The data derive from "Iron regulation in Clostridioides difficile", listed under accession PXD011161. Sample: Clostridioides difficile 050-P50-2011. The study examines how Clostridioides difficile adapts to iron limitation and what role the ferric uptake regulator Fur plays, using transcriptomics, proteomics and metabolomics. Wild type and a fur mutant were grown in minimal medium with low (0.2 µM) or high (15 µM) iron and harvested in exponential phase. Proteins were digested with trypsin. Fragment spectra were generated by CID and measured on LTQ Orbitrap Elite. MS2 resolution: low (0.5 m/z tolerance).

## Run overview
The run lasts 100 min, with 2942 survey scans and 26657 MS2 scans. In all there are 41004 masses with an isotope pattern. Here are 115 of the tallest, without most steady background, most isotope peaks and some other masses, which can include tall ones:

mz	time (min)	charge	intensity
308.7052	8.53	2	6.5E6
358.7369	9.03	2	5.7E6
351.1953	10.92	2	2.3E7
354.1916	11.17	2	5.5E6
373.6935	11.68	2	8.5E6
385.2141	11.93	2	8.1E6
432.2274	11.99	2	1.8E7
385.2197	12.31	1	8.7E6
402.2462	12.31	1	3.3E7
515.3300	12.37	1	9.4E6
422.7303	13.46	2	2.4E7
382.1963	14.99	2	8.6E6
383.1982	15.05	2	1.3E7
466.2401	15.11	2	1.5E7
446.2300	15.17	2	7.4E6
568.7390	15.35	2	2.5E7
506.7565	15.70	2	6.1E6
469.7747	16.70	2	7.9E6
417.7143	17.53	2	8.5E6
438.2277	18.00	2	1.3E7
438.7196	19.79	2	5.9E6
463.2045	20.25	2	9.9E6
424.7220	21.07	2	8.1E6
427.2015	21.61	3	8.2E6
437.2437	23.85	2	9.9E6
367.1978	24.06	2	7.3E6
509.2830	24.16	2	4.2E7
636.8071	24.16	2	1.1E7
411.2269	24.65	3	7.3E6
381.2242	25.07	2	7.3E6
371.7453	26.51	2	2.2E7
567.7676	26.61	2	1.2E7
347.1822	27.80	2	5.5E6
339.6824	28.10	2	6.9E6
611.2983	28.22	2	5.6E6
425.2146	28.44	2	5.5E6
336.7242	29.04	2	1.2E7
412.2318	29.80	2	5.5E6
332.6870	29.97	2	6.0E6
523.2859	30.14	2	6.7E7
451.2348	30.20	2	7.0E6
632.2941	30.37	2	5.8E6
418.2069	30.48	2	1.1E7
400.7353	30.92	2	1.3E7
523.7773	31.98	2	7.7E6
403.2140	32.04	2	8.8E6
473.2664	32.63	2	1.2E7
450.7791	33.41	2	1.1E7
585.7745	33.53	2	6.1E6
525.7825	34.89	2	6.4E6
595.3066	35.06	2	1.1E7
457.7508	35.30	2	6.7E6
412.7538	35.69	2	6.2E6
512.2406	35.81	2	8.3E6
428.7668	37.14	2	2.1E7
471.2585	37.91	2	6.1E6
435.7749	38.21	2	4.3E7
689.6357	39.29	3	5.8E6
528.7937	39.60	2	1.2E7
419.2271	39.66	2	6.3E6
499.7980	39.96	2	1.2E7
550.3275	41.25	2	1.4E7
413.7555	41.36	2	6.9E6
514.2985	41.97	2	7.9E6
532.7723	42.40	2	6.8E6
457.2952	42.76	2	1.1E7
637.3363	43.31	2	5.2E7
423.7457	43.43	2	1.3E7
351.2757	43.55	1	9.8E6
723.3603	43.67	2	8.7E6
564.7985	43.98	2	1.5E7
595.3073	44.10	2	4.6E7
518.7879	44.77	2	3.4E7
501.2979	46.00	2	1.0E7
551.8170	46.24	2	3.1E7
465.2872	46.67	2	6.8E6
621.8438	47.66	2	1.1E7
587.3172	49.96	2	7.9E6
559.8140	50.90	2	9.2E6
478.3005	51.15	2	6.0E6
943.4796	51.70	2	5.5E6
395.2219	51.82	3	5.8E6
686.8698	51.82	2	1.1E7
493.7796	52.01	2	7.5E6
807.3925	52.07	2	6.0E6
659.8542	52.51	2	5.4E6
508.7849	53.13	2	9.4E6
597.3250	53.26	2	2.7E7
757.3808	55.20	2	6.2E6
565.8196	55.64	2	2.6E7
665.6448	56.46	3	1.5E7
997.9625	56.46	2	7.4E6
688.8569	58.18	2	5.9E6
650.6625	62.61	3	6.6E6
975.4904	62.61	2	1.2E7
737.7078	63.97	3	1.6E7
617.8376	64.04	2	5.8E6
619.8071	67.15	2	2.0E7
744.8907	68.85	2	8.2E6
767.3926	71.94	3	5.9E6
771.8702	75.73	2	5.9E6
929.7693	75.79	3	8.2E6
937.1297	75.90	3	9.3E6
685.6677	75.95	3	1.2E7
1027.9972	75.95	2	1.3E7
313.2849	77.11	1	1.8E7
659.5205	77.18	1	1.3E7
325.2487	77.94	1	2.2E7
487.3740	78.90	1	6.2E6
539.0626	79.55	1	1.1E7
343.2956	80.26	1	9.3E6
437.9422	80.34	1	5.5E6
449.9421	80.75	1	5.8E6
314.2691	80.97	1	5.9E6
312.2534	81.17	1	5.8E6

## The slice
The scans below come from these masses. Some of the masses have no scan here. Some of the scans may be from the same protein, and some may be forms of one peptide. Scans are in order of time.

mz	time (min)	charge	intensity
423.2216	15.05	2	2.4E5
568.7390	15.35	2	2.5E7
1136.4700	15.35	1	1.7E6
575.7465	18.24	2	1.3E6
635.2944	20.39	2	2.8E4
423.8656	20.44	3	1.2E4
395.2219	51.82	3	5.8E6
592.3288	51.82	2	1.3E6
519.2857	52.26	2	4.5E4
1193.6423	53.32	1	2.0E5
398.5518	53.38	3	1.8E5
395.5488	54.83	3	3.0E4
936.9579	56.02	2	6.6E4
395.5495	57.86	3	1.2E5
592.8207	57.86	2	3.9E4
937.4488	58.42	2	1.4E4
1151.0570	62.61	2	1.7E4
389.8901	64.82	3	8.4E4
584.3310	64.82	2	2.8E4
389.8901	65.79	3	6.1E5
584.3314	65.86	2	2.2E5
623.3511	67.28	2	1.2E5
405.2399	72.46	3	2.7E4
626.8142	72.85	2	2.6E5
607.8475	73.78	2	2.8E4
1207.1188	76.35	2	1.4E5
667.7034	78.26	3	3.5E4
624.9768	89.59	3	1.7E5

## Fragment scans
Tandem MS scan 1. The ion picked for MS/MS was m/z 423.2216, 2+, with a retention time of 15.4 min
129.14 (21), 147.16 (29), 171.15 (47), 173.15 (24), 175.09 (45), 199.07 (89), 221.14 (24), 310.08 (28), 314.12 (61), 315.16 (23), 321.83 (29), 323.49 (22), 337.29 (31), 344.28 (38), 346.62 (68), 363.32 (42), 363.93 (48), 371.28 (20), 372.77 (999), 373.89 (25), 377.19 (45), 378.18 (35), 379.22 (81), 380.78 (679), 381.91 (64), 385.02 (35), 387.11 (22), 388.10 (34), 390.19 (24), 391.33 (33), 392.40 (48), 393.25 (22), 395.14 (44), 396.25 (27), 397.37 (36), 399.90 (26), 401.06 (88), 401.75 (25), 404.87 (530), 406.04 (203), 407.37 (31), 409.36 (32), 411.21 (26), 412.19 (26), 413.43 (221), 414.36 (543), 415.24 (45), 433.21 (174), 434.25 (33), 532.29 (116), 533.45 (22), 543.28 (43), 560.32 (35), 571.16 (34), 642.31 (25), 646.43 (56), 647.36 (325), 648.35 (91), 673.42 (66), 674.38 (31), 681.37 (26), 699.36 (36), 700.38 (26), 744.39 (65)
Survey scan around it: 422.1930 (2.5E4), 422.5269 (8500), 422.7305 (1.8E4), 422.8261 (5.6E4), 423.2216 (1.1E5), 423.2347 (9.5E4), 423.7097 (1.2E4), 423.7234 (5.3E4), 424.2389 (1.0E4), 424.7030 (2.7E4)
Matched peaks:
m/z 147.16: y1 +K
m/z 433.21: y4 +SAQ
m/z 532.29: y5 +V
m/z 647.36: y6 +N(+0.98)
m/z 744.39: y7 +P
m/z 372.77: y7++
m/z 199.07: b2 +TP
m/z 314.12: b3 +N(+0.98)
m/z 699.36: b7
m/z 129.14: y1-H2O
m/z 395.14: b4-H2O
m/z 681.37: b7-H2O
m/z 171.15: a2
m/z 414.36: p-H2O++
m/z 434.25: y4 iso1
m/z 533.45: y5 iso1
m/z 648.35: y6 iso1
Putative peptide: TPN(+0.98)VSAQK
Certainty: 99%

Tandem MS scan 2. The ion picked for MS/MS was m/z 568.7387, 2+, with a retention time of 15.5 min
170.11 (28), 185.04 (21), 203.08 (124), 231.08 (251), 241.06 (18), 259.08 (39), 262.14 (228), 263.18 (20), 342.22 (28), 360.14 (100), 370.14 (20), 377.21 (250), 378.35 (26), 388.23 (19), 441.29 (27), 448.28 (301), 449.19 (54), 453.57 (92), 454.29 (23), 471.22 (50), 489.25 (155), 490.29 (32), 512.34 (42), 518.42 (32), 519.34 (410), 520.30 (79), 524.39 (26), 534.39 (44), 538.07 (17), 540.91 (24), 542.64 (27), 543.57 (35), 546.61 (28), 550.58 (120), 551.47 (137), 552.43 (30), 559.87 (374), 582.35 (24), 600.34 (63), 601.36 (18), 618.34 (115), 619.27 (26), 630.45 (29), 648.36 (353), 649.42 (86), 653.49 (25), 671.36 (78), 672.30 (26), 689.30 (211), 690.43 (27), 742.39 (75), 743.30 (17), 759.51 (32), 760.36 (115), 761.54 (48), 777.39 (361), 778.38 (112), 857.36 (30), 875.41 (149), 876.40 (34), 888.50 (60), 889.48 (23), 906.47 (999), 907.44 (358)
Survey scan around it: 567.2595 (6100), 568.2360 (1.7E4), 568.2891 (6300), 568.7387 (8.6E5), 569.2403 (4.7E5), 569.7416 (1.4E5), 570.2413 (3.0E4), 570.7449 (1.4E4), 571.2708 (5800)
Matched peaks:
m/z 262.14: y2 +SR
m/z 377.21: y3 +D
m/z 448.28: y4 +A
m/z 519.34: y5 +A
m/z 648.36: y6 +E
m/z 777.39: y7 +E
m/z 906.47: y8 +E
m/z 231.08: b2 +TE
m/z 360.14: b3 +E
m/z 489.25: b4 +E
m/z 618.34: b5 +E
m/z 689.30: b6 +A
m/z 760.36: b7 +A
m/z 875.41: b8 +D
m/z 888.50: y8-H2O
m/z 342.22: b3-H2O
m/z 471.22: b4-H2O
m/z 600.34: b5-H2O
m/z 671.36: b6-H2O
m/z 742.39: b7-H2O
m/z 857.36: b8-H2O
m/z 203.08: a2
m/z 559.87: p-H2O++
m/z 378.35: y3 iso1
m/z 449.19: y4 iso1
m/z 490.29: b4 iso1
m/z 520.30: y5 iso1
m/z 601.36: b5-H2O iso1
m/z 619.27: b5 iso1
m/z 649.42: y6 iso1
m/z 672.30: b6-H2O iso1
m/z 690.43: b6 iso1
m/z 761.54: b7 iso1
m/z 778.38: y7 iso1
m/z 876.40: b8 iso1
m/z 907.44: y8 iso1
Putative peptide: TEEEEAADSR
Certainty: 99%

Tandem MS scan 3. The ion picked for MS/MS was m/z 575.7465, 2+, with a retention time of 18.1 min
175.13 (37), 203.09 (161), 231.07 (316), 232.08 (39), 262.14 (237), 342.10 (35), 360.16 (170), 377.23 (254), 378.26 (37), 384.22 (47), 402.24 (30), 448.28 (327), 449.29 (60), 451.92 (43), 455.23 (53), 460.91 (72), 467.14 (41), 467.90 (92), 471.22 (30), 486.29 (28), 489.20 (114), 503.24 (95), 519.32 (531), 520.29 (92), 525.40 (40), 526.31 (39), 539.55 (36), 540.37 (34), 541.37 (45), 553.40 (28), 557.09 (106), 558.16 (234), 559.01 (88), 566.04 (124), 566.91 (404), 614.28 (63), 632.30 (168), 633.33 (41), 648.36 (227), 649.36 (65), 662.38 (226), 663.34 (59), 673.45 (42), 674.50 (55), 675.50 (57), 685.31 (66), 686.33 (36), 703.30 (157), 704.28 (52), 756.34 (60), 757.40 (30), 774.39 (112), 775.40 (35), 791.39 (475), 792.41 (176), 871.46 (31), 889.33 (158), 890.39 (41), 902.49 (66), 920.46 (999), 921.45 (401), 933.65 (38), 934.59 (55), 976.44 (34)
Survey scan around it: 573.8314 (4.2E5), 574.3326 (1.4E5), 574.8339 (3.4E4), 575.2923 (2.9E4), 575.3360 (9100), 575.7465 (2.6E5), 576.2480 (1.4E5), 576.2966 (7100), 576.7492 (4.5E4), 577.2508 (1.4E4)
Compared with scan 2, the neutral mass is about 14.02 Da heavier. Shared peaks include that scan's b2, b3, b4, y2, y3, y4 and y5. Shifted by that mass: that scan's b5 to 632.30, b6 to 703.30, b7 to 774.39, b8 to 889.33, y6 to 662.38.
Matched peaks:
m/z 175.13: y1 +R
m/z 262.14: y2 +S
m/z 377.23: y3 +D
m/z 448.28: y4 +A
m/z 519.32: y5 +A
m/z 662.38: y6 +E(+14.02)
m/z 791.39: y7 +E
m/z 920.46: y8 +E
m/z 525.40: y9++ +E
m/z 231.07: b2 +TE
m/z 360.16: b3 +E
m/z 489.20: b4 +E
m/z 632.30: b5 +E(+14.02)
m/z 703.30: b6 +A
m/z 774.39: b7 +A
m/z 889.33: b8 +D
m/z 976.44: b9 +S
m/z 902.49: y8-H2O
m/z 342.10: b3-H2O
m/z 471.22: b4-H2O
m/z 614.28: b5-H2O
m/z 685.31: b6-H2O
m/z 756.34: b7-H2O
m/z 871.46: b8-H2O
m/z 203.09: a2
m/z 566.91: p-H2O++
m/z 378.26: y3 iso1
m/z 449.29: y4 iso1
m/z 520.29: y5 iso1
m/z 633.33: b5 iso1
m/z 663.34: y6 iso1
m/z 686.33: b6-H2O iso1
m/z 704.28: b6 iso1
m/z 757.40: b7-H2O iso1
m/z 775.40: b7 iso1
m/z 792.41: y7 iso1
m/z 890.39: b8 iso1
m/z 921.45: y8 iso1
Putative peptide: TEEEE(+14.02)AADSR
Certainty: 65%
Other possibilities: TEEE(+14.02)EAADSR (25%)

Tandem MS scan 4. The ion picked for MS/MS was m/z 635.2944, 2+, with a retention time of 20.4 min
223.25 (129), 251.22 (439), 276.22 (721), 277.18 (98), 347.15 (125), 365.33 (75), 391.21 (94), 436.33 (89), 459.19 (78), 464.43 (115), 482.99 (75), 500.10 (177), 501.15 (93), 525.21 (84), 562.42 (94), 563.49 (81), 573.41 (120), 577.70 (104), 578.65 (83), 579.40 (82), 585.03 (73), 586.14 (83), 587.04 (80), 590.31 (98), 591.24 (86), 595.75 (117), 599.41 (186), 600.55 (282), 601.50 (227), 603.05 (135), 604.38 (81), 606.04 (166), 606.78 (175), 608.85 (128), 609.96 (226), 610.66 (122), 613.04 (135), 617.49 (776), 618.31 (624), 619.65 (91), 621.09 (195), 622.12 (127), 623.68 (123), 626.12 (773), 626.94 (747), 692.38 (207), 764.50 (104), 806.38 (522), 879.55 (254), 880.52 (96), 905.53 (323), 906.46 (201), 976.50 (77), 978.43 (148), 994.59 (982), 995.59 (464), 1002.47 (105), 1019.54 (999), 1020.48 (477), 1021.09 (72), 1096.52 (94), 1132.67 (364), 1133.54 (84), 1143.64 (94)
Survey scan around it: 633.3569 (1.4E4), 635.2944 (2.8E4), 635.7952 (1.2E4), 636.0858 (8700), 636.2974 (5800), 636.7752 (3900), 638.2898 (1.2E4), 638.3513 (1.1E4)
Matched peaks:
m/z 276.22: y2 +TR
m/z 391.21: y3 +D
m/z 692.38: y6 +GED
m/z 806.38: y7 +N
m/z 905.53: y8 +V
m/z 1019.54: y9 +N
m/z 1132.67: y10 +L
m/z 251.22: b2 +HL
m/z 365.33: b3 +N
m/z 464.43: b4 +V
m/z 764.50: b7 +NGE
m/z 879.55: b8 +D
m/z 994.59: b9 +D
m/z 1002.47: y9-NH3
m/z 617.49: b6-H2O
m/z 976.50: b9-H2O
m/z 223.25: a2
m/z 436.33: a4
m/z 626.12: p-H2O++
m/z 880.52: b8 iso1
m/z 906.46: y8 iso1
m/z 995.59: b9 iso1
m/z 1020.48: y9 iso1
m/z 1133.54: y10 iso1
Putative peptide: HLNVNGEDDTR
Certainty: 99%

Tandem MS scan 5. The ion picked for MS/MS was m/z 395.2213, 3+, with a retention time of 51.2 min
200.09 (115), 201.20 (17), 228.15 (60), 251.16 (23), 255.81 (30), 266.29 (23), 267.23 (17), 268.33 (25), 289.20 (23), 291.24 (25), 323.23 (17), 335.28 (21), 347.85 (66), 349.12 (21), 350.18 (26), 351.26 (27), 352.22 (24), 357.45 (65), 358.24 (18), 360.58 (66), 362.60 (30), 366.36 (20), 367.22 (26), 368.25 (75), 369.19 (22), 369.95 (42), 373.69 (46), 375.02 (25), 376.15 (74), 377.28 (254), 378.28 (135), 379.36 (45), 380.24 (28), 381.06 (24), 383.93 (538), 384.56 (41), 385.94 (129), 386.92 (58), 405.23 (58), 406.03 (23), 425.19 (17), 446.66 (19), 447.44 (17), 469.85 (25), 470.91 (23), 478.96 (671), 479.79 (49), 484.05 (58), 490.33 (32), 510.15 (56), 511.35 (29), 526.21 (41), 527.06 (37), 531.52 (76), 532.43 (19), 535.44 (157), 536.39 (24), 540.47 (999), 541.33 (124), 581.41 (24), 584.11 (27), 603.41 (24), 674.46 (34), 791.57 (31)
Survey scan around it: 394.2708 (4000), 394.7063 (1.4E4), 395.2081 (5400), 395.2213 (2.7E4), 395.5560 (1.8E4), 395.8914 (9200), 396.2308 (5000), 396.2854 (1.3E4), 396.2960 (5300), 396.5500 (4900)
Matched peaks:
m/z 581.41: y5
m/z 478.96: y8++ +M(+15.99)DL
m/z 535.44: y9++ +L
m/z 228.15: b2 +NL
m/z 490.33: b4 +M(+15.99)D
m/z 603.41: b5 +L
m/z 674.46: b6 +A
m/z 200.09: a2
Putative peptide: NLM(+15.99)DLAIIHK
Certainty: 99%

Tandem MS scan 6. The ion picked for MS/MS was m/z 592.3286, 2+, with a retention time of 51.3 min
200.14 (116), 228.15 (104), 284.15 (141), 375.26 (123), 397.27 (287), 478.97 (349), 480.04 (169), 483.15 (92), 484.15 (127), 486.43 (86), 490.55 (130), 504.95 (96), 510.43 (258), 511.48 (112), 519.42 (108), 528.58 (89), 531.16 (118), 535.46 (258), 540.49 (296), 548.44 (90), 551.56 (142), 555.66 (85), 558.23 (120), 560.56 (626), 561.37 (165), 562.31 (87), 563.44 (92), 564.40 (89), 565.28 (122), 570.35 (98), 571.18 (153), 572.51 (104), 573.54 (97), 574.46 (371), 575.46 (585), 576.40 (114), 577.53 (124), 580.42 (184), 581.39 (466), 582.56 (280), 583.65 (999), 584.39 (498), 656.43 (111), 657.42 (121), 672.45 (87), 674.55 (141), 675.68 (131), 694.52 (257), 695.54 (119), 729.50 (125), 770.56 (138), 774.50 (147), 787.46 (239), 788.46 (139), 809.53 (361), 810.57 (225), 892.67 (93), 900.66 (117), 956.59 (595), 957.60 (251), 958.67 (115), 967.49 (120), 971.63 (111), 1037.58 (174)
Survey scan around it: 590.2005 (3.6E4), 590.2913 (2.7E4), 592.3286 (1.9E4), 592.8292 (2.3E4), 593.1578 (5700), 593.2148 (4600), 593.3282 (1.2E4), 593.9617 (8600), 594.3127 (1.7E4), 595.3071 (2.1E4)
The same neutral mass as scan 5, at another charge and at about the same time. Shared peaks include that scan's b2, y5, y8++ and y9++.
Matched peaks:
m/z 284.15: y2 +HK
m/z 397.27: y3 +I
m/z 510.43: y4 +I
m/z 581.39: y5 +A
m/z 694.52: y6 +L
m/z 809.53: y7 +D
m/z 956.59: y8 +M(+15.99)
m/z 478.97: y8++
m/z 535.46: y9++ +L
m/z 228.15: b2 +NL
m/z 375.26: b3 +M(+15.99)
m/z 787.46: b7
m/z 900.66: b8 +I
m/z 1037.58: b9 +H
m/z 656.43: b6-H2O
m/z 200.14: a2
m/z 583.65: p-H2O++
m/z 511.48: y4 iso1
m/z 695.54: y6 iso1
m/z 788.46: b7 iso1
m/z 810.57: y7 iso1
m/z 957.60: y8 iso1
Putative peptide: NLM(+15.99)DLAIIHK
Certainty: 99%

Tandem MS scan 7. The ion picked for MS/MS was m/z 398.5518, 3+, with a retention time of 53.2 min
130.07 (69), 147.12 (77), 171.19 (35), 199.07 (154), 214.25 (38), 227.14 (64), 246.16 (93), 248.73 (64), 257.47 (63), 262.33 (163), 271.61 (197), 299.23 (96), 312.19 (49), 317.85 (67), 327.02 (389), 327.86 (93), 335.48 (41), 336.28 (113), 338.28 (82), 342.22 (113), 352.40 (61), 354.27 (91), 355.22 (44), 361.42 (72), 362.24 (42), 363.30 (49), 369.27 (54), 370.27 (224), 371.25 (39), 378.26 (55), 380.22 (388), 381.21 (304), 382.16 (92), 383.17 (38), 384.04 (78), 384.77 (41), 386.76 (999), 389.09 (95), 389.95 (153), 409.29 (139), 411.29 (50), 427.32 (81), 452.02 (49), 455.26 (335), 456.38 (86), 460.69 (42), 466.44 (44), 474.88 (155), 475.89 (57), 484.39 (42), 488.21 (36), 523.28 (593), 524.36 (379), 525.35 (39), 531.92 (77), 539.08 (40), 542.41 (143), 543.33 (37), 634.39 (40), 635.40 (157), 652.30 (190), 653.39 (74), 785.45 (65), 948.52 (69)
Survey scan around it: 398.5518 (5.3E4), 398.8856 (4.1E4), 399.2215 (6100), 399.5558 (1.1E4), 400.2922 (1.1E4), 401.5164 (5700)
Matched peaks:
m/z 147.12: y1 +K
m/z 246.16: y2 +V
m/z 409.29: y3 +Y
m/z 523.28: y4 +N
m/z 262.33: y4++
m/z 652.30: y5 +E
m/z 327.02: y5++
m/z 370.27: y6++ +S
m/z 484.39: y8++ +DL
m/z 227.14: b2 +LI
m/z 342.22: b3 +D
m/z 455.26: b4 +L
m/z 542.41: b5 +S
m/z 271.61: b5++
m/z 336.28: b6++ +E
m/z 785.45: b7 +N
m/z 948.52: b8 +Y
m/z 474.88: b8++
m/z 130.07: y1-NH3
m/z 456.38: b4 iso1
m/z 543.33: b5 iso1
Putative peptide: LIDLSENYVK
Certainty: 99%

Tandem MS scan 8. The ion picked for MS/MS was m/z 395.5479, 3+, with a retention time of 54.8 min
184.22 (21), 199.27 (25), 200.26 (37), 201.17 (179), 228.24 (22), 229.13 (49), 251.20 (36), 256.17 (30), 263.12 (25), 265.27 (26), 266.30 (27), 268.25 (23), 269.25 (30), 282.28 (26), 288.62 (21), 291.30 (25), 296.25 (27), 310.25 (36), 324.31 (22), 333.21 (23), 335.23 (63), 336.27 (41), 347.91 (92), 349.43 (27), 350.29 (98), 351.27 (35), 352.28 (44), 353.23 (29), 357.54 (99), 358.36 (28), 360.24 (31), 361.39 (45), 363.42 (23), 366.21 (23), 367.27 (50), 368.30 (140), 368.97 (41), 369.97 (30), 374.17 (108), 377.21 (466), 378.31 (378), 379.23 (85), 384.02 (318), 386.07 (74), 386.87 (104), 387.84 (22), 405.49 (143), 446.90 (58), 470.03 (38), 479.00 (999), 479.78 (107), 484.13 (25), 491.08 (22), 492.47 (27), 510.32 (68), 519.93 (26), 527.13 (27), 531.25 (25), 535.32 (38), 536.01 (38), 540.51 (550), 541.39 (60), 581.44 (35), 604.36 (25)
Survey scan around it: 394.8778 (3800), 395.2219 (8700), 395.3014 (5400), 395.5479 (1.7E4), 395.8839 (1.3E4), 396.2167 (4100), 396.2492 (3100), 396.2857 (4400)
Against scan 6, this peptide measures about 0.98 Da heavier. The peaks in common include that scan's y4, y5 and y8++.
Matched peaks:
m/z 510.32: y4
m/z 581.44: y5 +A
m/z 347.91: y6++ +L
m/z 405.49: y7++ +D
m/z 479.00: y8++ +M(+15.99)
m/z 357.54: y9+++ +L
m/z 229.13: b2 +N(+0.98)L
m/z 604.36: b5 +M(+15.99)DL
m/z 201.17: a2
Putative peptide: N(+0.98)LM(+15.99)DLAIIHK
Certainty: 98%

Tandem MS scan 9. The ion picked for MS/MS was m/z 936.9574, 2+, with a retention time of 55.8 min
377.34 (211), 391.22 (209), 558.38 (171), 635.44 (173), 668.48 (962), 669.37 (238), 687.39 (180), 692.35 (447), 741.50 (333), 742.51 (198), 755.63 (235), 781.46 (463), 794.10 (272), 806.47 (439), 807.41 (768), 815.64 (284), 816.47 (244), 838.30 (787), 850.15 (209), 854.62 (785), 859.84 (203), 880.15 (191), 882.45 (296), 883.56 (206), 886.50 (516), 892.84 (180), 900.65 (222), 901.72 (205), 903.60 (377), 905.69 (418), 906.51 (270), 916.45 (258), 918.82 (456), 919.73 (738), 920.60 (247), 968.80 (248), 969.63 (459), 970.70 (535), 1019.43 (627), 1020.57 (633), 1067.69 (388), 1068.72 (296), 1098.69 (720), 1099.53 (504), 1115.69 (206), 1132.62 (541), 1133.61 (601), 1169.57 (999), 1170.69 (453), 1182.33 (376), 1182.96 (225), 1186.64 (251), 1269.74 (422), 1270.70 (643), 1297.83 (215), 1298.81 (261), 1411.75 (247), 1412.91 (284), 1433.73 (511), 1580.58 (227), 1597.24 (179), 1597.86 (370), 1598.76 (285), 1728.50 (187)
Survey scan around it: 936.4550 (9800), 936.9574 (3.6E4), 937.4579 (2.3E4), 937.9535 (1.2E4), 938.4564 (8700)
Relative to scan 4, this peptide measures about 603.33 Da heavier. Shared peaks include scan 4's y3, y6, y7, y8, y9 and y10. Shifted by that mass: scan 4's b2 to 854.62 (b7 here), b4 to 1067.69 (b9 here), b9 to 1597.86 (b14 here).
Matched peaks:
m/z 391.22: y3 +DTR
m/z 692.35: y6 +GED
m/z 806.47: y7 +N
m/z 905.69: y8 +V
m/z 1019.43: y9 +N
m/z 1132.62: y10 +L
m/z 1269.74: y11 +H
m/z 781.46: y13++ +EY
m/z 838.30: y14++ +L
m/z 741.50: b6
m/z 854.62: b7 +L
m/z 1067.69: b9 +NV
m/z 1597.86: b14
m/z 850.15: b15++ +T
m/z 1115.69: y10-NH3
m/z 635.44: y5 or y11++
m/z 742.51: b6 iso1
m/z 906.51: y8 iso1
m/z 1068.72: b9 iso1
m/z 1598.76: b14 iso1
Putative peptide: VVLEYHLNVNGEDDTR
Certainty: 99%

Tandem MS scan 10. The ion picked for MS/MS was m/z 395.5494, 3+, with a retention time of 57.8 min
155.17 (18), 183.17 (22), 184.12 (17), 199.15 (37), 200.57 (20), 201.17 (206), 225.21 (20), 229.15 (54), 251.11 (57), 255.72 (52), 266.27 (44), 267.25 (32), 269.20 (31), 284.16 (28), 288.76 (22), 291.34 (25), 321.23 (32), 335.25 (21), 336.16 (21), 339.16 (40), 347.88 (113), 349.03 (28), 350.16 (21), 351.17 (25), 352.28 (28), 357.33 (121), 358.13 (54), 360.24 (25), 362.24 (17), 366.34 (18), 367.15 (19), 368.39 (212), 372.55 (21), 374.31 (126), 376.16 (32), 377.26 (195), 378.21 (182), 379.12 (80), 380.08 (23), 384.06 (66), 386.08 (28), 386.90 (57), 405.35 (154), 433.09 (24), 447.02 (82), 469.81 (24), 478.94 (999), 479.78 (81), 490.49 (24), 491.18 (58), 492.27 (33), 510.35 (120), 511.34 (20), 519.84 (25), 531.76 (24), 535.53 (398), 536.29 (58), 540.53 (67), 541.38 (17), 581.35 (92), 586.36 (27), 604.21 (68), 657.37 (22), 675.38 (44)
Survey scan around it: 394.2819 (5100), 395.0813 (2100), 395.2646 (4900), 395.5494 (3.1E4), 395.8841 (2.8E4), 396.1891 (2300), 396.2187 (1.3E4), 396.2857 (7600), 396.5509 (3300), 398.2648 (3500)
The same precursor as scan 8, but 3 min later. Shared peaks include that scan's b2, b5, y4, y5, y6++, y7++, y8++ and y9+++.
Matched peaks:
m/z 284.16: y2 +HK
m/z 510.35: y4 +II
m/z 581.35: y5 +A
m/z 347.88: y6++ +L
m/z 405.35: y7++ +D
m/z 478.94: y8++ +M(+15.99)
m/z 535.53: y9++ +L
m/z 357.33: y9+++
m/z 229.15: b2 +N(+0.98)L
m/z 376.16: b3 +M(+15.99)
m/z 491.18: b4 +D
m/z 604.21: b5 +L
m/z 675.38: b6 +A
m/z 201.17: a2
m/z 511.34: y4 iso1
Putative peptide: N(+0.98)LM(+15.99)DLAIIHK
Certainty: 99%

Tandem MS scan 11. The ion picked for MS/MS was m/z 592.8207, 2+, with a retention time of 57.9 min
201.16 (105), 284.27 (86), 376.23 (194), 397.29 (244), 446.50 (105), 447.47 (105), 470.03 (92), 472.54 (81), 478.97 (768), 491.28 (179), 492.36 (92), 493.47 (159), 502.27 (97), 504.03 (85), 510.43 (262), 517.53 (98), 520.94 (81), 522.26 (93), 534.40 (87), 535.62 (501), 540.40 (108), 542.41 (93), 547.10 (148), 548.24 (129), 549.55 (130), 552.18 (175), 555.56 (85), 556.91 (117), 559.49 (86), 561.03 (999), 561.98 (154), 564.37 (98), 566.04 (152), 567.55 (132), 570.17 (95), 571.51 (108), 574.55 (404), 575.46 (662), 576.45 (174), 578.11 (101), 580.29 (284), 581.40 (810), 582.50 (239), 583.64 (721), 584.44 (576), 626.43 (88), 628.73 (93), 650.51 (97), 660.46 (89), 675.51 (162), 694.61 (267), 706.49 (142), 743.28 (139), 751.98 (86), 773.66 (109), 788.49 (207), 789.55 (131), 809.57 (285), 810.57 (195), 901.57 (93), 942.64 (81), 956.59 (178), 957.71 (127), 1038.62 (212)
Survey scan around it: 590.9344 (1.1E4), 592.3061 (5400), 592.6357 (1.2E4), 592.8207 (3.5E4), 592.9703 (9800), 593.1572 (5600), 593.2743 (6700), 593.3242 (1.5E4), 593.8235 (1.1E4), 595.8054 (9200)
Same neutral mass as scan 10, at another charge and at about the same time. The peaks in common include that scan's b3, b4, b6, y2, y4, y5, y8++ and y9++.
Matched peaks:
m/z 284.27: y2 +HK
m/z 397.29: y3 +I
m/z 510.43: y4 +I
m/z 581.40: y5 +A
m/z 694.61: y6 +L
m/z 809.57: y7 +D
m/z 956.59: y8 +M(+15.99)
m/z 478.97: y8++
m/z 535.62: y9++ +L
m/z 376.23: b3 +N(+0.98)LM(+15.99)
m/z 491.28: b4 +D
m/z 675.51: b6 +LA
m/z 788.49: b7 +I
m/z 901.57: b8 +I
m/z 1038.62: b9 +H
m/z 201.16: a2
m/z 583.64: p-H2O++
m/z 582.50: y5 iso1
m/z 789.55: b7 iso1
m/z 957.71: y8 iso1
Putative peptide: N(+0.98)LM(+15.99)DLAIIHK
Certainty: 98%

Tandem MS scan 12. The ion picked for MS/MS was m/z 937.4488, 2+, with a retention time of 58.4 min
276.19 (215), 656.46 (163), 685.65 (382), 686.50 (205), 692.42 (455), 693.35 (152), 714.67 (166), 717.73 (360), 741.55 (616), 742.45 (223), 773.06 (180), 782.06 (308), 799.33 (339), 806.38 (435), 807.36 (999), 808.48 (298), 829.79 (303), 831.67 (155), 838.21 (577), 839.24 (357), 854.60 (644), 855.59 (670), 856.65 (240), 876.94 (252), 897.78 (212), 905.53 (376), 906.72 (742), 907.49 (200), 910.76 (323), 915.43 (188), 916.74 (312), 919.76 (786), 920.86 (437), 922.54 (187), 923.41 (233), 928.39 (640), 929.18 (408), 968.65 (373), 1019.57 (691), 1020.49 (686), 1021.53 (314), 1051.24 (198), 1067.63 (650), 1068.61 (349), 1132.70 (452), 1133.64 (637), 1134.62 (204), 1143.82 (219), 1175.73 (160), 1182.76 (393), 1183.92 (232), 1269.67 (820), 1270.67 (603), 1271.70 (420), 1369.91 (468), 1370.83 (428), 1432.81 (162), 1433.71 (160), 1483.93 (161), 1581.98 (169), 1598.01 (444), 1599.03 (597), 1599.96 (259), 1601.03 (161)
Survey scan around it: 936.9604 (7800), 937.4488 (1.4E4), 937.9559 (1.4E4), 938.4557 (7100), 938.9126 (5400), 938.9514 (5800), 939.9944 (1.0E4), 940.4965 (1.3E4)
Compared with scan 9, the neutral mass is about 0.98 Da heavier. The peaks in common include that scan's b6, b7, b9 and y6.
Matched peaks:
m/z 276.19: y2 +TR
m/z 692.42: y6
m/z 807.36: y7 +N(+0.98)
m/z 1133.64: y10 +LNV
m/z 1270.67: y11 +H
m/z 1433.71: y12 +Y
m/z 717.73: y12++
m/z 782.06: y13++ +E
m/z 741.55: b6
m/z 854.60: b7 +L
m/z 968.65: b8 +N
m/z 1067.63: b9 +V
m/z 1182.76: b10 +N(+0.98)
m/z 1483.93: b13 +GED
m/z 773.06: y13-H2O++
m/z 928.39: p-H2O++
m/z 693.35: y6 iso1
m/z 742.45: b6 iso1
m/z 808.48: y7 iso1
m/z 1068.61: b9 iso1
m/z 1134.62: y10 iso1
m/z 1183.92: b10 iso1
m/z 1271.70: y11 iso1
Putative peptide: VVLEYHLNVN(+0.98)GEDDTR
Certainty: 90%

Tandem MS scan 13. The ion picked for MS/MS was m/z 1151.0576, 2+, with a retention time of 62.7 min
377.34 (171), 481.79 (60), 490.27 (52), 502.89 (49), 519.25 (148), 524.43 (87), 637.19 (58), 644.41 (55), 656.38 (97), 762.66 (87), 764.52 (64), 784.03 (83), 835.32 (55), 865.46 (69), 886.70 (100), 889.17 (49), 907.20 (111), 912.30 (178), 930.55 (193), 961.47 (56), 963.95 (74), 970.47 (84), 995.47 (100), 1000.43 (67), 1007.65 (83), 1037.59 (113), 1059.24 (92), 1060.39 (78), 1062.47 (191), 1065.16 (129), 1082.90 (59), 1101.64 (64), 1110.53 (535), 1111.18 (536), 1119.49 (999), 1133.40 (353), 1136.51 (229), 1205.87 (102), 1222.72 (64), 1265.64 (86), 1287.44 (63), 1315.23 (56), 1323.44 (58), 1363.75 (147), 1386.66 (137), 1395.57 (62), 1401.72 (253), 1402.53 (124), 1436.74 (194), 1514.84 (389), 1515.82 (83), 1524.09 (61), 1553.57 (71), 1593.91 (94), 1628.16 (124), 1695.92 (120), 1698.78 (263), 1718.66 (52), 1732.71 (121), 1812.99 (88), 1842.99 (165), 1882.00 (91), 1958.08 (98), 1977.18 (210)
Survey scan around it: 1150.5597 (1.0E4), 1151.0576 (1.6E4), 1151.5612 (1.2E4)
Compared with scan 6, the neutral mass is about 1117.46 Da heavier. The peaks in common include scan 6's b9. Moved by the same mass: that scan's y2 to 1401.72 (y12 here), y3 to 1514.84 (y13 here), y5 to 1698.78 (y15 here).
Matched peaks:
m/z 377.34: y3 +DSR
m/z 519.25: y5 +AA
m/z 1136.51: y10
m/z 1401.72: y12 +HK
m/z 1514.84: y13 +I
m/z 1698.78: y15 +AI
m/z 963.95: y17++ +DL
m/z 490.27: b4
m/z 1037.59: b9
m/z 1395.57: b12 +KTE
m/z 1119.49: y10-NH3
m/z 656.38: b6-H2O
m/z 1402.53: y12 iso1
m/z 1515.82: y13 iso1
Putative peptide: NLM(+15.99)DLAIIHKTEEEEAADSR
Certainty: 99%

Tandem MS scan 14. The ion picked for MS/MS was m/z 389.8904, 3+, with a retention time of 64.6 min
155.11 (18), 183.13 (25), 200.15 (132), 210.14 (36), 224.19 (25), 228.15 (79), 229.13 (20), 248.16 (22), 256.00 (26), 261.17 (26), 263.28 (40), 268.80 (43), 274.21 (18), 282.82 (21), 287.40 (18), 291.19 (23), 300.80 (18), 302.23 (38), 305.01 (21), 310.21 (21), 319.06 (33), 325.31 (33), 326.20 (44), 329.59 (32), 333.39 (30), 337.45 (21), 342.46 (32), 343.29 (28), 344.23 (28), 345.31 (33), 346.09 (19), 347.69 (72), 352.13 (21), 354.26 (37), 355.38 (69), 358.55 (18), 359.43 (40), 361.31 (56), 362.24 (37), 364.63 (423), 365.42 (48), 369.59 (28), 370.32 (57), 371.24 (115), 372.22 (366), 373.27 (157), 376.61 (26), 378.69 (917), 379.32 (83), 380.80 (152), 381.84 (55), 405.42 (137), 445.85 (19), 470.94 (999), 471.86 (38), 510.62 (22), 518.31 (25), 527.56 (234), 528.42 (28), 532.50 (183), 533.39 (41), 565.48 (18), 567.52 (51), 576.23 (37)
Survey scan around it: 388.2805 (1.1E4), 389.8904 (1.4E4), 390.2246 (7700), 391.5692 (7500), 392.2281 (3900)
Relative to scan 5, the neutral mass is about 15.99 Da lighter. Shared peaks include scan 5's b2. Moved by the same mass, divided by the ion's charge: scan 5's y8++ to 470.94, y9++ to 527.56.
Matched peaks:
m/z 405.42: y7++
m/z 470.94: y8++ +M
m/z 527.56: y9++ +L
m/z 228.15: b2 +NL
m/z 379.32: y3-H2O
m/z 200.15: a2
Putative peptide: NLMDLAIIHK
Certainty: 95%

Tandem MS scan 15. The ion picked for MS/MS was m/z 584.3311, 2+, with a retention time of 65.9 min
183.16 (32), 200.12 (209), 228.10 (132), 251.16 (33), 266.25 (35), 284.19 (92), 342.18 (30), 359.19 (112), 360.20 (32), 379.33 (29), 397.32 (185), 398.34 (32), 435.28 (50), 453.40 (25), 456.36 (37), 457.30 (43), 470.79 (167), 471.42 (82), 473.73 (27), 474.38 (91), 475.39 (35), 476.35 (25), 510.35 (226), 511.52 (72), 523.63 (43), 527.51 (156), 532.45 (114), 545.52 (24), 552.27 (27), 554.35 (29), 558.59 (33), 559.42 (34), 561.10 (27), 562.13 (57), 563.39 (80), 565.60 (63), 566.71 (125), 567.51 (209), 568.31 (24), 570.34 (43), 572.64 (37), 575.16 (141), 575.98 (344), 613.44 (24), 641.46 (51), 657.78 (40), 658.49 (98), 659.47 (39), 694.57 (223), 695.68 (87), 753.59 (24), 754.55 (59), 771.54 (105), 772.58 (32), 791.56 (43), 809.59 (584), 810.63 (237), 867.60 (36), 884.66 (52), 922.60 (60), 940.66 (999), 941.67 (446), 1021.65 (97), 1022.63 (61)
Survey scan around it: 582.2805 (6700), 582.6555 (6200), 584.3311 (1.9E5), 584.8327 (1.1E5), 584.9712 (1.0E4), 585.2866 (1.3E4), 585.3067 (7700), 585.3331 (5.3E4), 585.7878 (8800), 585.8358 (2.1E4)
Same neutral mass as scan 14, at another charge. Shared peaks include that scan's b2, y8++ and y9++.
Matched peaks:
m/z 284.19: y2 +HK
m/z 397.32: y3 +I
m/z 510.35: y4 +I
m/z 694.57: y6 +LA
m/z 809.59: y7 +D
m/z 940.66: y8 +M
m/z 470.79: y8++
m/z 527.51: y9++ +L
m/z 228.10: b2 +NL
m/z 359.19: b3 +M
m/z 474.38: b4 +D
m/z 658.49: b6 +LA
m/z 771.54: b7 +I
m/z 884.66: b8 +I
m/z 1021.65: b9 +H
m/z 266.25: y2-H2O
m/z 379.33: y3-H2O
m/z 791.56: y7-H2O
m/z 922.60: y8-H2O
m/z 342.18: b3-NH3
m/z 456.36: b4-H2O
m/z 457.30: b4-NH3
m/z 570.34: b5-NH3
m/z 641.46: b6-NH3
m/z 753.59: b7-H2O
m/z 754.55: b7-NH3
m/z 867.60: b8-NH3
m/z 200.12: a2
m/z 559.42: a5
m/z 360.20: b3 iso1
m/z 398.34: y3 iso1
m/z 475.39: b4 iso1
m/z 511.52: y4 iso1
m/z 659.47: b6 iso1
m/z 695.68: y6 iso1
m/z 772.58: b7 iso1
m/z 810.63: y7 iso1
m/z 941.67: y8 iso1
m/z 1022.63: b9 iso1
Putative peptide: NLMDLAIIHK
Certainty: 99%

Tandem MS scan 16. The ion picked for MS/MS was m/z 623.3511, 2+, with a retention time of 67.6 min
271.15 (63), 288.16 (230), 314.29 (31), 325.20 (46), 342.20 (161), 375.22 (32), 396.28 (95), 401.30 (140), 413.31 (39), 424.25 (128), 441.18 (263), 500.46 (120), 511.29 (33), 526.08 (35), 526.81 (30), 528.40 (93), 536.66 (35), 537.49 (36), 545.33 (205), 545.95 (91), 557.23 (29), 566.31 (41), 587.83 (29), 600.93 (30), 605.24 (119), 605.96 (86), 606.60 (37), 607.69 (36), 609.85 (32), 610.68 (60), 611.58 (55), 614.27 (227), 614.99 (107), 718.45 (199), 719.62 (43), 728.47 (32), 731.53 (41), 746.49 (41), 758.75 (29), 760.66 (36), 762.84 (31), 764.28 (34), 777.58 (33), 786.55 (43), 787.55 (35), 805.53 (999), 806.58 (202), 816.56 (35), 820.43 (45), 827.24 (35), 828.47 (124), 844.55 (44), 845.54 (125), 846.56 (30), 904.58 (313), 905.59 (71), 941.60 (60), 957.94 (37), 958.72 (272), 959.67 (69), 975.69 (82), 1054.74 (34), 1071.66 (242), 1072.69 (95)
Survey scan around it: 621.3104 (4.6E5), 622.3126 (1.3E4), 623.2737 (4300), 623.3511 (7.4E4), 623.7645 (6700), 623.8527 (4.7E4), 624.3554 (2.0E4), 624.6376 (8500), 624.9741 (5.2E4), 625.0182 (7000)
Matched peaks:
m/z 288.16: y2 +IR
m/z 401.30: y3 +L
m/z 500.46: y4 +V
m/z 718.45: y5 +W(+31.99)
m/z 805.53: y6 +S
m/z 904.58: y7 +V
m/z 975.69: y8 +A
m/z 545.33: y9++ +N
m/z 342.20: b4
m/z 441.18: b5 +V
m/z 528.40: b6 +S
m/z 746.49: b7 +W(+31.99)
m/z 845.54: b8 +V
m/z 1071.66: b10 +LI
m/z 325.20: b4-NH3
m/z 424.25: b5-NH3
m/z 511.29: b6-NH3
m/z 728.47: b7-H2O
m/z 828.47: b8-NH3
m/z 941.60: b9-NH3
m/z 1054.74: b10-NH3
m/z 314.29: a4
m/z 413.31: a5
m/z 958.72: b9 or y8-NH3
m/z 614.27: p-H2O++
m/z 719.62: y5 iso1
m/z 806.58: y6 iso1
m/z 846.56: b8 iso1
m/z 905.59: y7 iso1
m/z 1072.69: b10 iso1
Putative peptide: GVNAVSW(+31.99)VLIR
Certainty: 90%

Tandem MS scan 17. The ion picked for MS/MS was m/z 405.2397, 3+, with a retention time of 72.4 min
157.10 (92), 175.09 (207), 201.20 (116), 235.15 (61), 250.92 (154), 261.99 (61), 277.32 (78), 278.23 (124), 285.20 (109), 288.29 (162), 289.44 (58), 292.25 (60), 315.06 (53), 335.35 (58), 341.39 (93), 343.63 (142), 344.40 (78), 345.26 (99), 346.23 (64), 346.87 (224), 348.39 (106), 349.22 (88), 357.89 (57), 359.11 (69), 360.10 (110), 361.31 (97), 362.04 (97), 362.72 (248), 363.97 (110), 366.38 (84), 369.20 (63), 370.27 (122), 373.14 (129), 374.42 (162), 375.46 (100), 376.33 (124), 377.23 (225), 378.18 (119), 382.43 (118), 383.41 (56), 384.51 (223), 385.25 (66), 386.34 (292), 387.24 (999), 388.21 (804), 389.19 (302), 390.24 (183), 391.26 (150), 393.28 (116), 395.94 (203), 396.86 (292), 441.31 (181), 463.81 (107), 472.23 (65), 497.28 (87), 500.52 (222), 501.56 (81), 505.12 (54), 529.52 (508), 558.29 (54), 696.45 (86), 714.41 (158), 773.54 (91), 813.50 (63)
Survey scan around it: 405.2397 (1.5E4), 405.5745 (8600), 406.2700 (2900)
Relative to scan 16, this peptide measures about 31.99 Da lighter. Shared peaks include scan 16's b5, y2 and y4. Moved by the same mass, divided by the ion's charge: scan 16's b7 to 714.41, b8 to 813.50, y6 to 773.54, y9++ to 529.52.
Matched peaks:
m/z 175.09: y1 +R
m/z 288.29: y2 +I
m/z 201.20: y3++ +L
m/z 500.52: y4 +V
m/z 250.92: y4++
m/z 773.54: y6 +SW
m/z 387.24: y6++
m/z 472.23: y8++ +AV
m/z 529.52: y9++ +N
m/z 157.10: b2 +GV
m/z 441.31: b5 +NAV
m/z 714.41: b7 +SW
m/z 357.89: b7++
m/z 813.50: b8 +V
m/z 696.45: b7-H2O
m/z 501.56: y4 iso1
Putative peptide: GVNAVSWVLIR
Certainty: 99%

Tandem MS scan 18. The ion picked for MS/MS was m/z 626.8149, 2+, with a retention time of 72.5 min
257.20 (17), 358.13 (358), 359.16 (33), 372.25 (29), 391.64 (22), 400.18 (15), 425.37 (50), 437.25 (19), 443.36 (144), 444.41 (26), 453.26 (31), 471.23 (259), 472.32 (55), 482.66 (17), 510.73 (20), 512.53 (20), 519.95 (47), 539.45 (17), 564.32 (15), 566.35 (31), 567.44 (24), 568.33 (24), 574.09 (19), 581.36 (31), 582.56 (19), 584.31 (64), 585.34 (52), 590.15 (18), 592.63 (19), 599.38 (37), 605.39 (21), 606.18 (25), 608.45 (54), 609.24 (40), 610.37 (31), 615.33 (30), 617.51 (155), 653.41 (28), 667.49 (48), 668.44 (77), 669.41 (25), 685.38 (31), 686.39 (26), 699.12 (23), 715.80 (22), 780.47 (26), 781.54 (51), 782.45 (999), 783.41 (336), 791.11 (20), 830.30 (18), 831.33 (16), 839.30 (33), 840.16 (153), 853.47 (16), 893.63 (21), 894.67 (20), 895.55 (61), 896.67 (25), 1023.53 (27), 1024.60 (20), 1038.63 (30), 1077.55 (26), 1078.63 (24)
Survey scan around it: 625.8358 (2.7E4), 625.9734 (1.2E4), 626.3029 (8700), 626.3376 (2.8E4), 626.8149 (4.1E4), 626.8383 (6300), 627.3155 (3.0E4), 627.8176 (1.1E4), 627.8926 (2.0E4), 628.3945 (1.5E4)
Matched peaks: none
Putative peptide: not identified

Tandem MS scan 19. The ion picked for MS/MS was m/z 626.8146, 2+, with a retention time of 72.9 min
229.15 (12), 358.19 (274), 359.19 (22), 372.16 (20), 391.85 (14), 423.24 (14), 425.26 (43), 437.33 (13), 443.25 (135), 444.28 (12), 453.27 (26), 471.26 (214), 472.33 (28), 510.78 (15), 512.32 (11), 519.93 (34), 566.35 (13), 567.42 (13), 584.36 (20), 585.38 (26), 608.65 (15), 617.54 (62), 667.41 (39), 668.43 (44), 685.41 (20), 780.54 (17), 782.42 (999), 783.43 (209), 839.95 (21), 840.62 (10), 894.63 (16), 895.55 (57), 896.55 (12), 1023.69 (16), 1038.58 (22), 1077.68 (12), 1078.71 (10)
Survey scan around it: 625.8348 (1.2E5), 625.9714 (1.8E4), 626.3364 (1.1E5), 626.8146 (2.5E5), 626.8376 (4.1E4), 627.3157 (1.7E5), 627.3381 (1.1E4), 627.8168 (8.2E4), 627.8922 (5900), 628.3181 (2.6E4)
Matched peaks:
m/z 423.24: y3 +FTR
m/z 685.41: y5 +FD
m/z 782.42: y6 +P
m/z 895.55: y7 +I
m/z 1038.58: y8 +E(+14.02)
m/z 519.93: y8++
m/z 358.19: b3 +VDE(+14.02)
m/z 471.26: b4 +I
m/z 667.41: y5-H2O
m/z 668.43: y5-NH3
m/z 453.27: b4-H2O
m/z 443.25: a4
m/z 359.19: b3 iso1
m/z 472.33: b4 iso1
m/z 783.43: y6 iso1
m/z 896.55: y7 iso1
Putative peptide: VDE(+14.02)IPFDFTR
Certainty: 80%
Other possibilities: VD(+14.02)EIPFDFTR (5%)

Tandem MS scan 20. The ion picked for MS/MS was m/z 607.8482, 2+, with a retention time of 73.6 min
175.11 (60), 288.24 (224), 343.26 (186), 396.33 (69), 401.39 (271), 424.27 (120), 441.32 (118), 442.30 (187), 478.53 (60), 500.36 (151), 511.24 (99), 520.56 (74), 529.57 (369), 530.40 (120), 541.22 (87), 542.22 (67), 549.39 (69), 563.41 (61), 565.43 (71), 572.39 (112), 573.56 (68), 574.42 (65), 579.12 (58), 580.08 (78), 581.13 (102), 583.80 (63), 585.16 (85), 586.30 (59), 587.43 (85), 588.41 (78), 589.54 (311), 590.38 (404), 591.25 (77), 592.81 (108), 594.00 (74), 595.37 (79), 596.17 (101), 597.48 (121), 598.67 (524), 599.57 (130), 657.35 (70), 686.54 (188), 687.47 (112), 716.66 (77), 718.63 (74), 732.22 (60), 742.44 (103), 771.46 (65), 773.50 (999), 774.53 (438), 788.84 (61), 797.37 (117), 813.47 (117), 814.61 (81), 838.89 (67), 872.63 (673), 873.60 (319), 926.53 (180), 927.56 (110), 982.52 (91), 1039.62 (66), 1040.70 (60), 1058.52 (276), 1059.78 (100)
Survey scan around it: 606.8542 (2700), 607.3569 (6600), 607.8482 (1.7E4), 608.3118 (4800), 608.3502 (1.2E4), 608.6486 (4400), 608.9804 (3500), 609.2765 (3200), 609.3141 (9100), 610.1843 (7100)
Against scan 17, the neutral mass is about 0.98 Da heavier. The peaks in common include that scan's y1, y2, y4 and y6.
Matched peaks:
m/z 175.11: y1 +R
m/z 288.24: y2 +I
m/z 401.39: y3 +L
m/z 500.36: y4 +V
m/z 686.54: y5 +W
m/z 773.50: y6 +S
m/z 872.63: y7 +V
m/z 343.26: b4
m/z 442.30: b5 +V
m/z 424.27: b5-H2O
m/z 511.24: b6-H2O
m/z 797.37: b8-NH3
m/z 598.67: p-H2O++
m/z 774.53: y6 iso1
m/z 873.60: y7 iso1
Putative peptide: GVN(+0.98)AVSWVLIR
Certainty: 95%

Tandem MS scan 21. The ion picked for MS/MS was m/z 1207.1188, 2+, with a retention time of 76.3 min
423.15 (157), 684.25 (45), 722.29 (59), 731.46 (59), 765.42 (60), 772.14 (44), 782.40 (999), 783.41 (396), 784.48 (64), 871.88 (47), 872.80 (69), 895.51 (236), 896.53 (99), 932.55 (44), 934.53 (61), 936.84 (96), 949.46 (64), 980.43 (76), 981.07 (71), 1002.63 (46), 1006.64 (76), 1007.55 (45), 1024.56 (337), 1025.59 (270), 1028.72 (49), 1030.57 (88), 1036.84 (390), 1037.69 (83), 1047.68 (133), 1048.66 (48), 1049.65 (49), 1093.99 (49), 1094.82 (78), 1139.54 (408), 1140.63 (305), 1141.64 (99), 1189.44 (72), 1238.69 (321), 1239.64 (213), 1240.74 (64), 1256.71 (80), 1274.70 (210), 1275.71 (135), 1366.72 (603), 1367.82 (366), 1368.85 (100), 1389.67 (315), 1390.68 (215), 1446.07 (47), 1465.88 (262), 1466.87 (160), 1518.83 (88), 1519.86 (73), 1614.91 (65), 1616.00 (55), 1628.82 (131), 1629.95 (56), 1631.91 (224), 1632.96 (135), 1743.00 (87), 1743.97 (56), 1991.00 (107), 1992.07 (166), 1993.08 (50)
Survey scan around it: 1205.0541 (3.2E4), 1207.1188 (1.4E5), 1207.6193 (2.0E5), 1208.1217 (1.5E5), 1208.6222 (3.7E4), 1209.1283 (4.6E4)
Against scan 7, the neutral mass is about 1219.59 Da heavier. Shifted by that mass, divided by the ion's charge: scan 7's y1 to 1366.72 (y11 here), y2 to 1465.88 (y12 here), y3 to 1628.82 (y13 here), y4 to 1743.00 (y14 here), y4++ to 871.88 (y14++ here).
Matched peaks:
m/z 423.15: y3 +FTR
m/z 782.40: y6 +PFD
m/z 895.51: y7 +I
m/z 1024.56: y8 +E
m/z 1139.54: y9 +D
m/z 1238.69: y10 +V
m/z 1366.72: y11 +K
m/z 1465.88: y12 +V
m/z 1628.82: y13 +Y
m/z 1743.00: y14 +N
m/z 871.88: y14++
m/z 936.84: y15++ +E
m/z 1036.84: y17++ +LS
m/z 1093.99: y18++ +D
m/z 1047.68: b9
m/z 1274.70: b11 +KV
m/z 1389.67: b12 +D
m/z 1518.83: b13 +E
m/z 1631.91: b14 +I
m/z 1991.00: b17 +PFD
m/z 765.42: y6-NH3
m/z 1006.64: y8-H2O
m/z 1030.57: b9-NH3
m/z 1256.71: b11-H2O
m/z 1614.91: b14-NH3
m/z 783.41: y6 iso1
m/z 896.53: y7 iso1
m/z 1025.59: y8 iso1
m/z 1048.66: b9 iso1
m/z 1140.63: y9 iso1
m/z 1239.64: y10 iso1
m/z 1275.71: b11 iso1
m/z 1367.82: y11 iso1
m/z 1390.68: b12 iso1
m/z 1466.87: y12 iso1
m/z 1519.86: b13 iso1
m/z 1616.00: b14-NH3 iso1
m/z 1629.95: y13 iso1
m/z 1632.96: b14 iso1
m/z 1743.97: y14 iso1
Putative peptide: LIDLSENYVKVDEIPFDFTR
Certainty: 99%

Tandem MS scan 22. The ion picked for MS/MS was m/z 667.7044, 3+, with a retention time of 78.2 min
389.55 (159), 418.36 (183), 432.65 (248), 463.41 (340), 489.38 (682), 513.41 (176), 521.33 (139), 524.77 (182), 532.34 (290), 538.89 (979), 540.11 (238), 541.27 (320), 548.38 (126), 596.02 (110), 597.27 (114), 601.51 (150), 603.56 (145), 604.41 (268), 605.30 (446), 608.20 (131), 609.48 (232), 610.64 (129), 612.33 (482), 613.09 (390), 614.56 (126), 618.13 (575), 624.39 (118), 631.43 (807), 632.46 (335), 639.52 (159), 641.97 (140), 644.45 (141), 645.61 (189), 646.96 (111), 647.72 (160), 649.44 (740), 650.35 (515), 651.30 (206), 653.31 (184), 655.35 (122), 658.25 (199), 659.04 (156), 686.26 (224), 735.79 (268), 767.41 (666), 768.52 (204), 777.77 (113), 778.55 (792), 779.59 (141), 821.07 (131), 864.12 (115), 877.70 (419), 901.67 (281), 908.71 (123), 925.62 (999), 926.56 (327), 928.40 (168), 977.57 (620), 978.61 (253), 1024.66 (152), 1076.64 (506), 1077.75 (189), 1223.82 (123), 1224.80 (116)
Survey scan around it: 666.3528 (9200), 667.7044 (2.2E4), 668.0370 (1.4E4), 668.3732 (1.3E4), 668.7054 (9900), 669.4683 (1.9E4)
Matched peaks:
m/z 418.36: y4
m/z 532.34: y5 +N
m/z 631.43: y6 +V
m/z 778.55: y7 +F
m/z 925.62: y8 +F
m/z 463.41: y8++
m/z 1024.66: y9 +V
m/z 618.13: y11++ +PL
m/z 521.33: b4
m/z 767.41: b6 +M(+15.99)V
m/z 977.57: b8 +PL
m/z 489.38: b8++
m/z 1076.64: b9 +V
m/z 538.89: b9++
m/z 1223.82: b10 +F
m/z 612.33: b10++
m/z 735.79: b12++ +FV
m/z 821.07: b14++ +NG
m/z 877.70: b15++ +I
m/z 603.56: b10-H2O++
m/z 632.46: y6 iso1
m/z 768.52: b6 iso1
m/z 779.59: y7 iso1
m/z 926.56: y8 iso1
m/z 978.61: b8 iso1
m/z 1077.75: b9 iso1
m/z 1224.80: b10 iso1
Putative peptide: FM(+15.99)LIM(+15.99)VPLVFFVNGITK
Certainty: 99%

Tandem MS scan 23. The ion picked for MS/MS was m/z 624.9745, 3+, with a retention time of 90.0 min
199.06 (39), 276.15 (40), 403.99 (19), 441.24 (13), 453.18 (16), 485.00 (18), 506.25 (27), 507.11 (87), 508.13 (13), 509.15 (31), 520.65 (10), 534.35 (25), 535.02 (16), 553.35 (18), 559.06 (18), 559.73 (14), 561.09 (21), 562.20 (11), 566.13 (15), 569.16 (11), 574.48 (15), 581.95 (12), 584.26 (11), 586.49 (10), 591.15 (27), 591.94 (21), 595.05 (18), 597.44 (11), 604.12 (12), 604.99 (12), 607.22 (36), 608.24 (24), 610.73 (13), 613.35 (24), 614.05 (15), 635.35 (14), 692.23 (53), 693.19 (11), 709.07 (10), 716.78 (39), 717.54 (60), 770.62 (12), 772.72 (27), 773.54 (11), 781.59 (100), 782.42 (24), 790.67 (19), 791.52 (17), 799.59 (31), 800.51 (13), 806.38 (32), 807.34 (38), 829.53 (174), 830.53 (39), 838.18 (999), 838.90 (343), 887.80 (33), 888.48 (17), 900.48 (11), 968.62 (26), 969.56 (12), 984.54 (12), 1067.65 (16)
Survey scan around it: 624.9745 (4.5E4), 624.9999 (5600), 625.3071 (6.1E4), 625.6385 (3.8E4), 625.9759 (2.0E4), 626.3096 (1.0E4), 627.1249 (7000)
Same neutral mass as scan 9, at another charge, but 34 min later. Shared peaks include that scan's y6, y7, y13++ and y14++.
Matched peaks:
m/z 276.15: y2 +TR
m/z 506.25: y4 +DD
m/z 692.23: y6 +GE
m/z 806.38: y7 +N
m/z 716.78: y12++
m/z 781.59: y13++ +E
m/z 838.18: y14++ +L
m/z 199.06: b2 +VV
m/z 968.62: b8
m/z 534.35: b9++ +V
m/z 799.59: b14++
m/z 693.19: y6 iso1
m/z 969.56: b8 iso1
Putative peptide: VVLEYHLNVNGEDDTR
Certainty: 99%

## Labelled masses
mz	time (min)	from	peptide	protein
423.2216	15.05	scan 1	TPN(+0.98)VSAQK	mgtA
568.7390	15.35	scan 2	TEEEEAADSR	mgtA
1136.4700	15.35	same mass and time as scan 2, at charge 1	TEEEEAADSR	mgtA
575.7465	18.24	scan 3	TEEEE(+14.02)AADSR (site uncertain)	mgtA
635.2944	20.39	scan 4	HLNVNGEDDTR	mgtA
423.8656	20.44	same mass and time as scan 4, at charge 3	HLNVNGEDDTR	mgtA
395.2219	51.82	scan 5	NLM(+15.99)DLAIIHK	mgtA
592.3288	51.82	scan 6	NLM(+15.99)DLAIIHK	mgtA
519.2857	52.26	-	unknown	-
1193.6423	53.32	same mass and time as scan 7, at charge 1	LIDLSENYVK	mgtA
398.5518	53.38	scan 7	LIDLSENYVK	mgtA
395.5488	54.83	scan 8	N(+0.98)LM(+15.99)DLAIIHK	mgtA
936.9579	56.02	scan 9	VVLEYHLNVNGEDDTR	mgtA
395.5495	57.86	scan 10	N(+0.98)LM(+15.99)DLAIIHK	mgtA
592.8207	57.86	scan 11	N(+0.98)LM(+15.99)DLAIIHK	mgtA
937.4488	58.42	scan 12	VVLEYHLNVN(+0.98)GEDDTR	mgtA
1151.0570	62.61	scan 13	NLM(+15.99)DLAIIHKTEEEEAADSR	mgtA
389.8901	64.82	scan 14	NLMDLAIIHK	mgtA
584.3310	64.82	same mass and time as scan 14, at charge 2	NLMDLAIIHK	mgtA
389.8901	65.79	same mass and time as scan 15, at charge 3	NLMDLAIIHK	mgtA
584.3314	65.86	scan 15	NLMDLAIIHK	mgtA
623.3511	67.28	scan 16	GVNAVSW(+31.99)VLIR	mgtA
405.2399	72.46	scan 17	GVNAVSWVLIR	mgtA
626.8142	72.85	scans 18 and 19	VDE(+14.02)IPFDFTR (site uncertain)	mgtA
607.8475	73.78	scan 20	GVN(+0.98)AVSWVLIR	mgtA
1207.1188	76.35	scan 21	LIDLSENYVKVDEIPFDFTR	mgtA
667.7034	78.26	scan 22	FM(+15.99)LIM(+15.99)VPLVFFVNGITK	mgtA
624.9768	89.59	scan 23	VVLEYHLNVNGEDDTR	mgtA

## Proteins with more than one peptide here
- Scans 1, 2, 3, 4, 5, 6, 7, 8, 9, 10, 11, 12, 13, 14, 15, 16, 17, 19, 20, 21, 22 and 23: 11 peptides of Magnesium-transporting ATPase, P-type 1 (mgtA, Q180M0). These scans cover residues 218-225, 278-305, 377-392 and 409-448 of its 921 residues.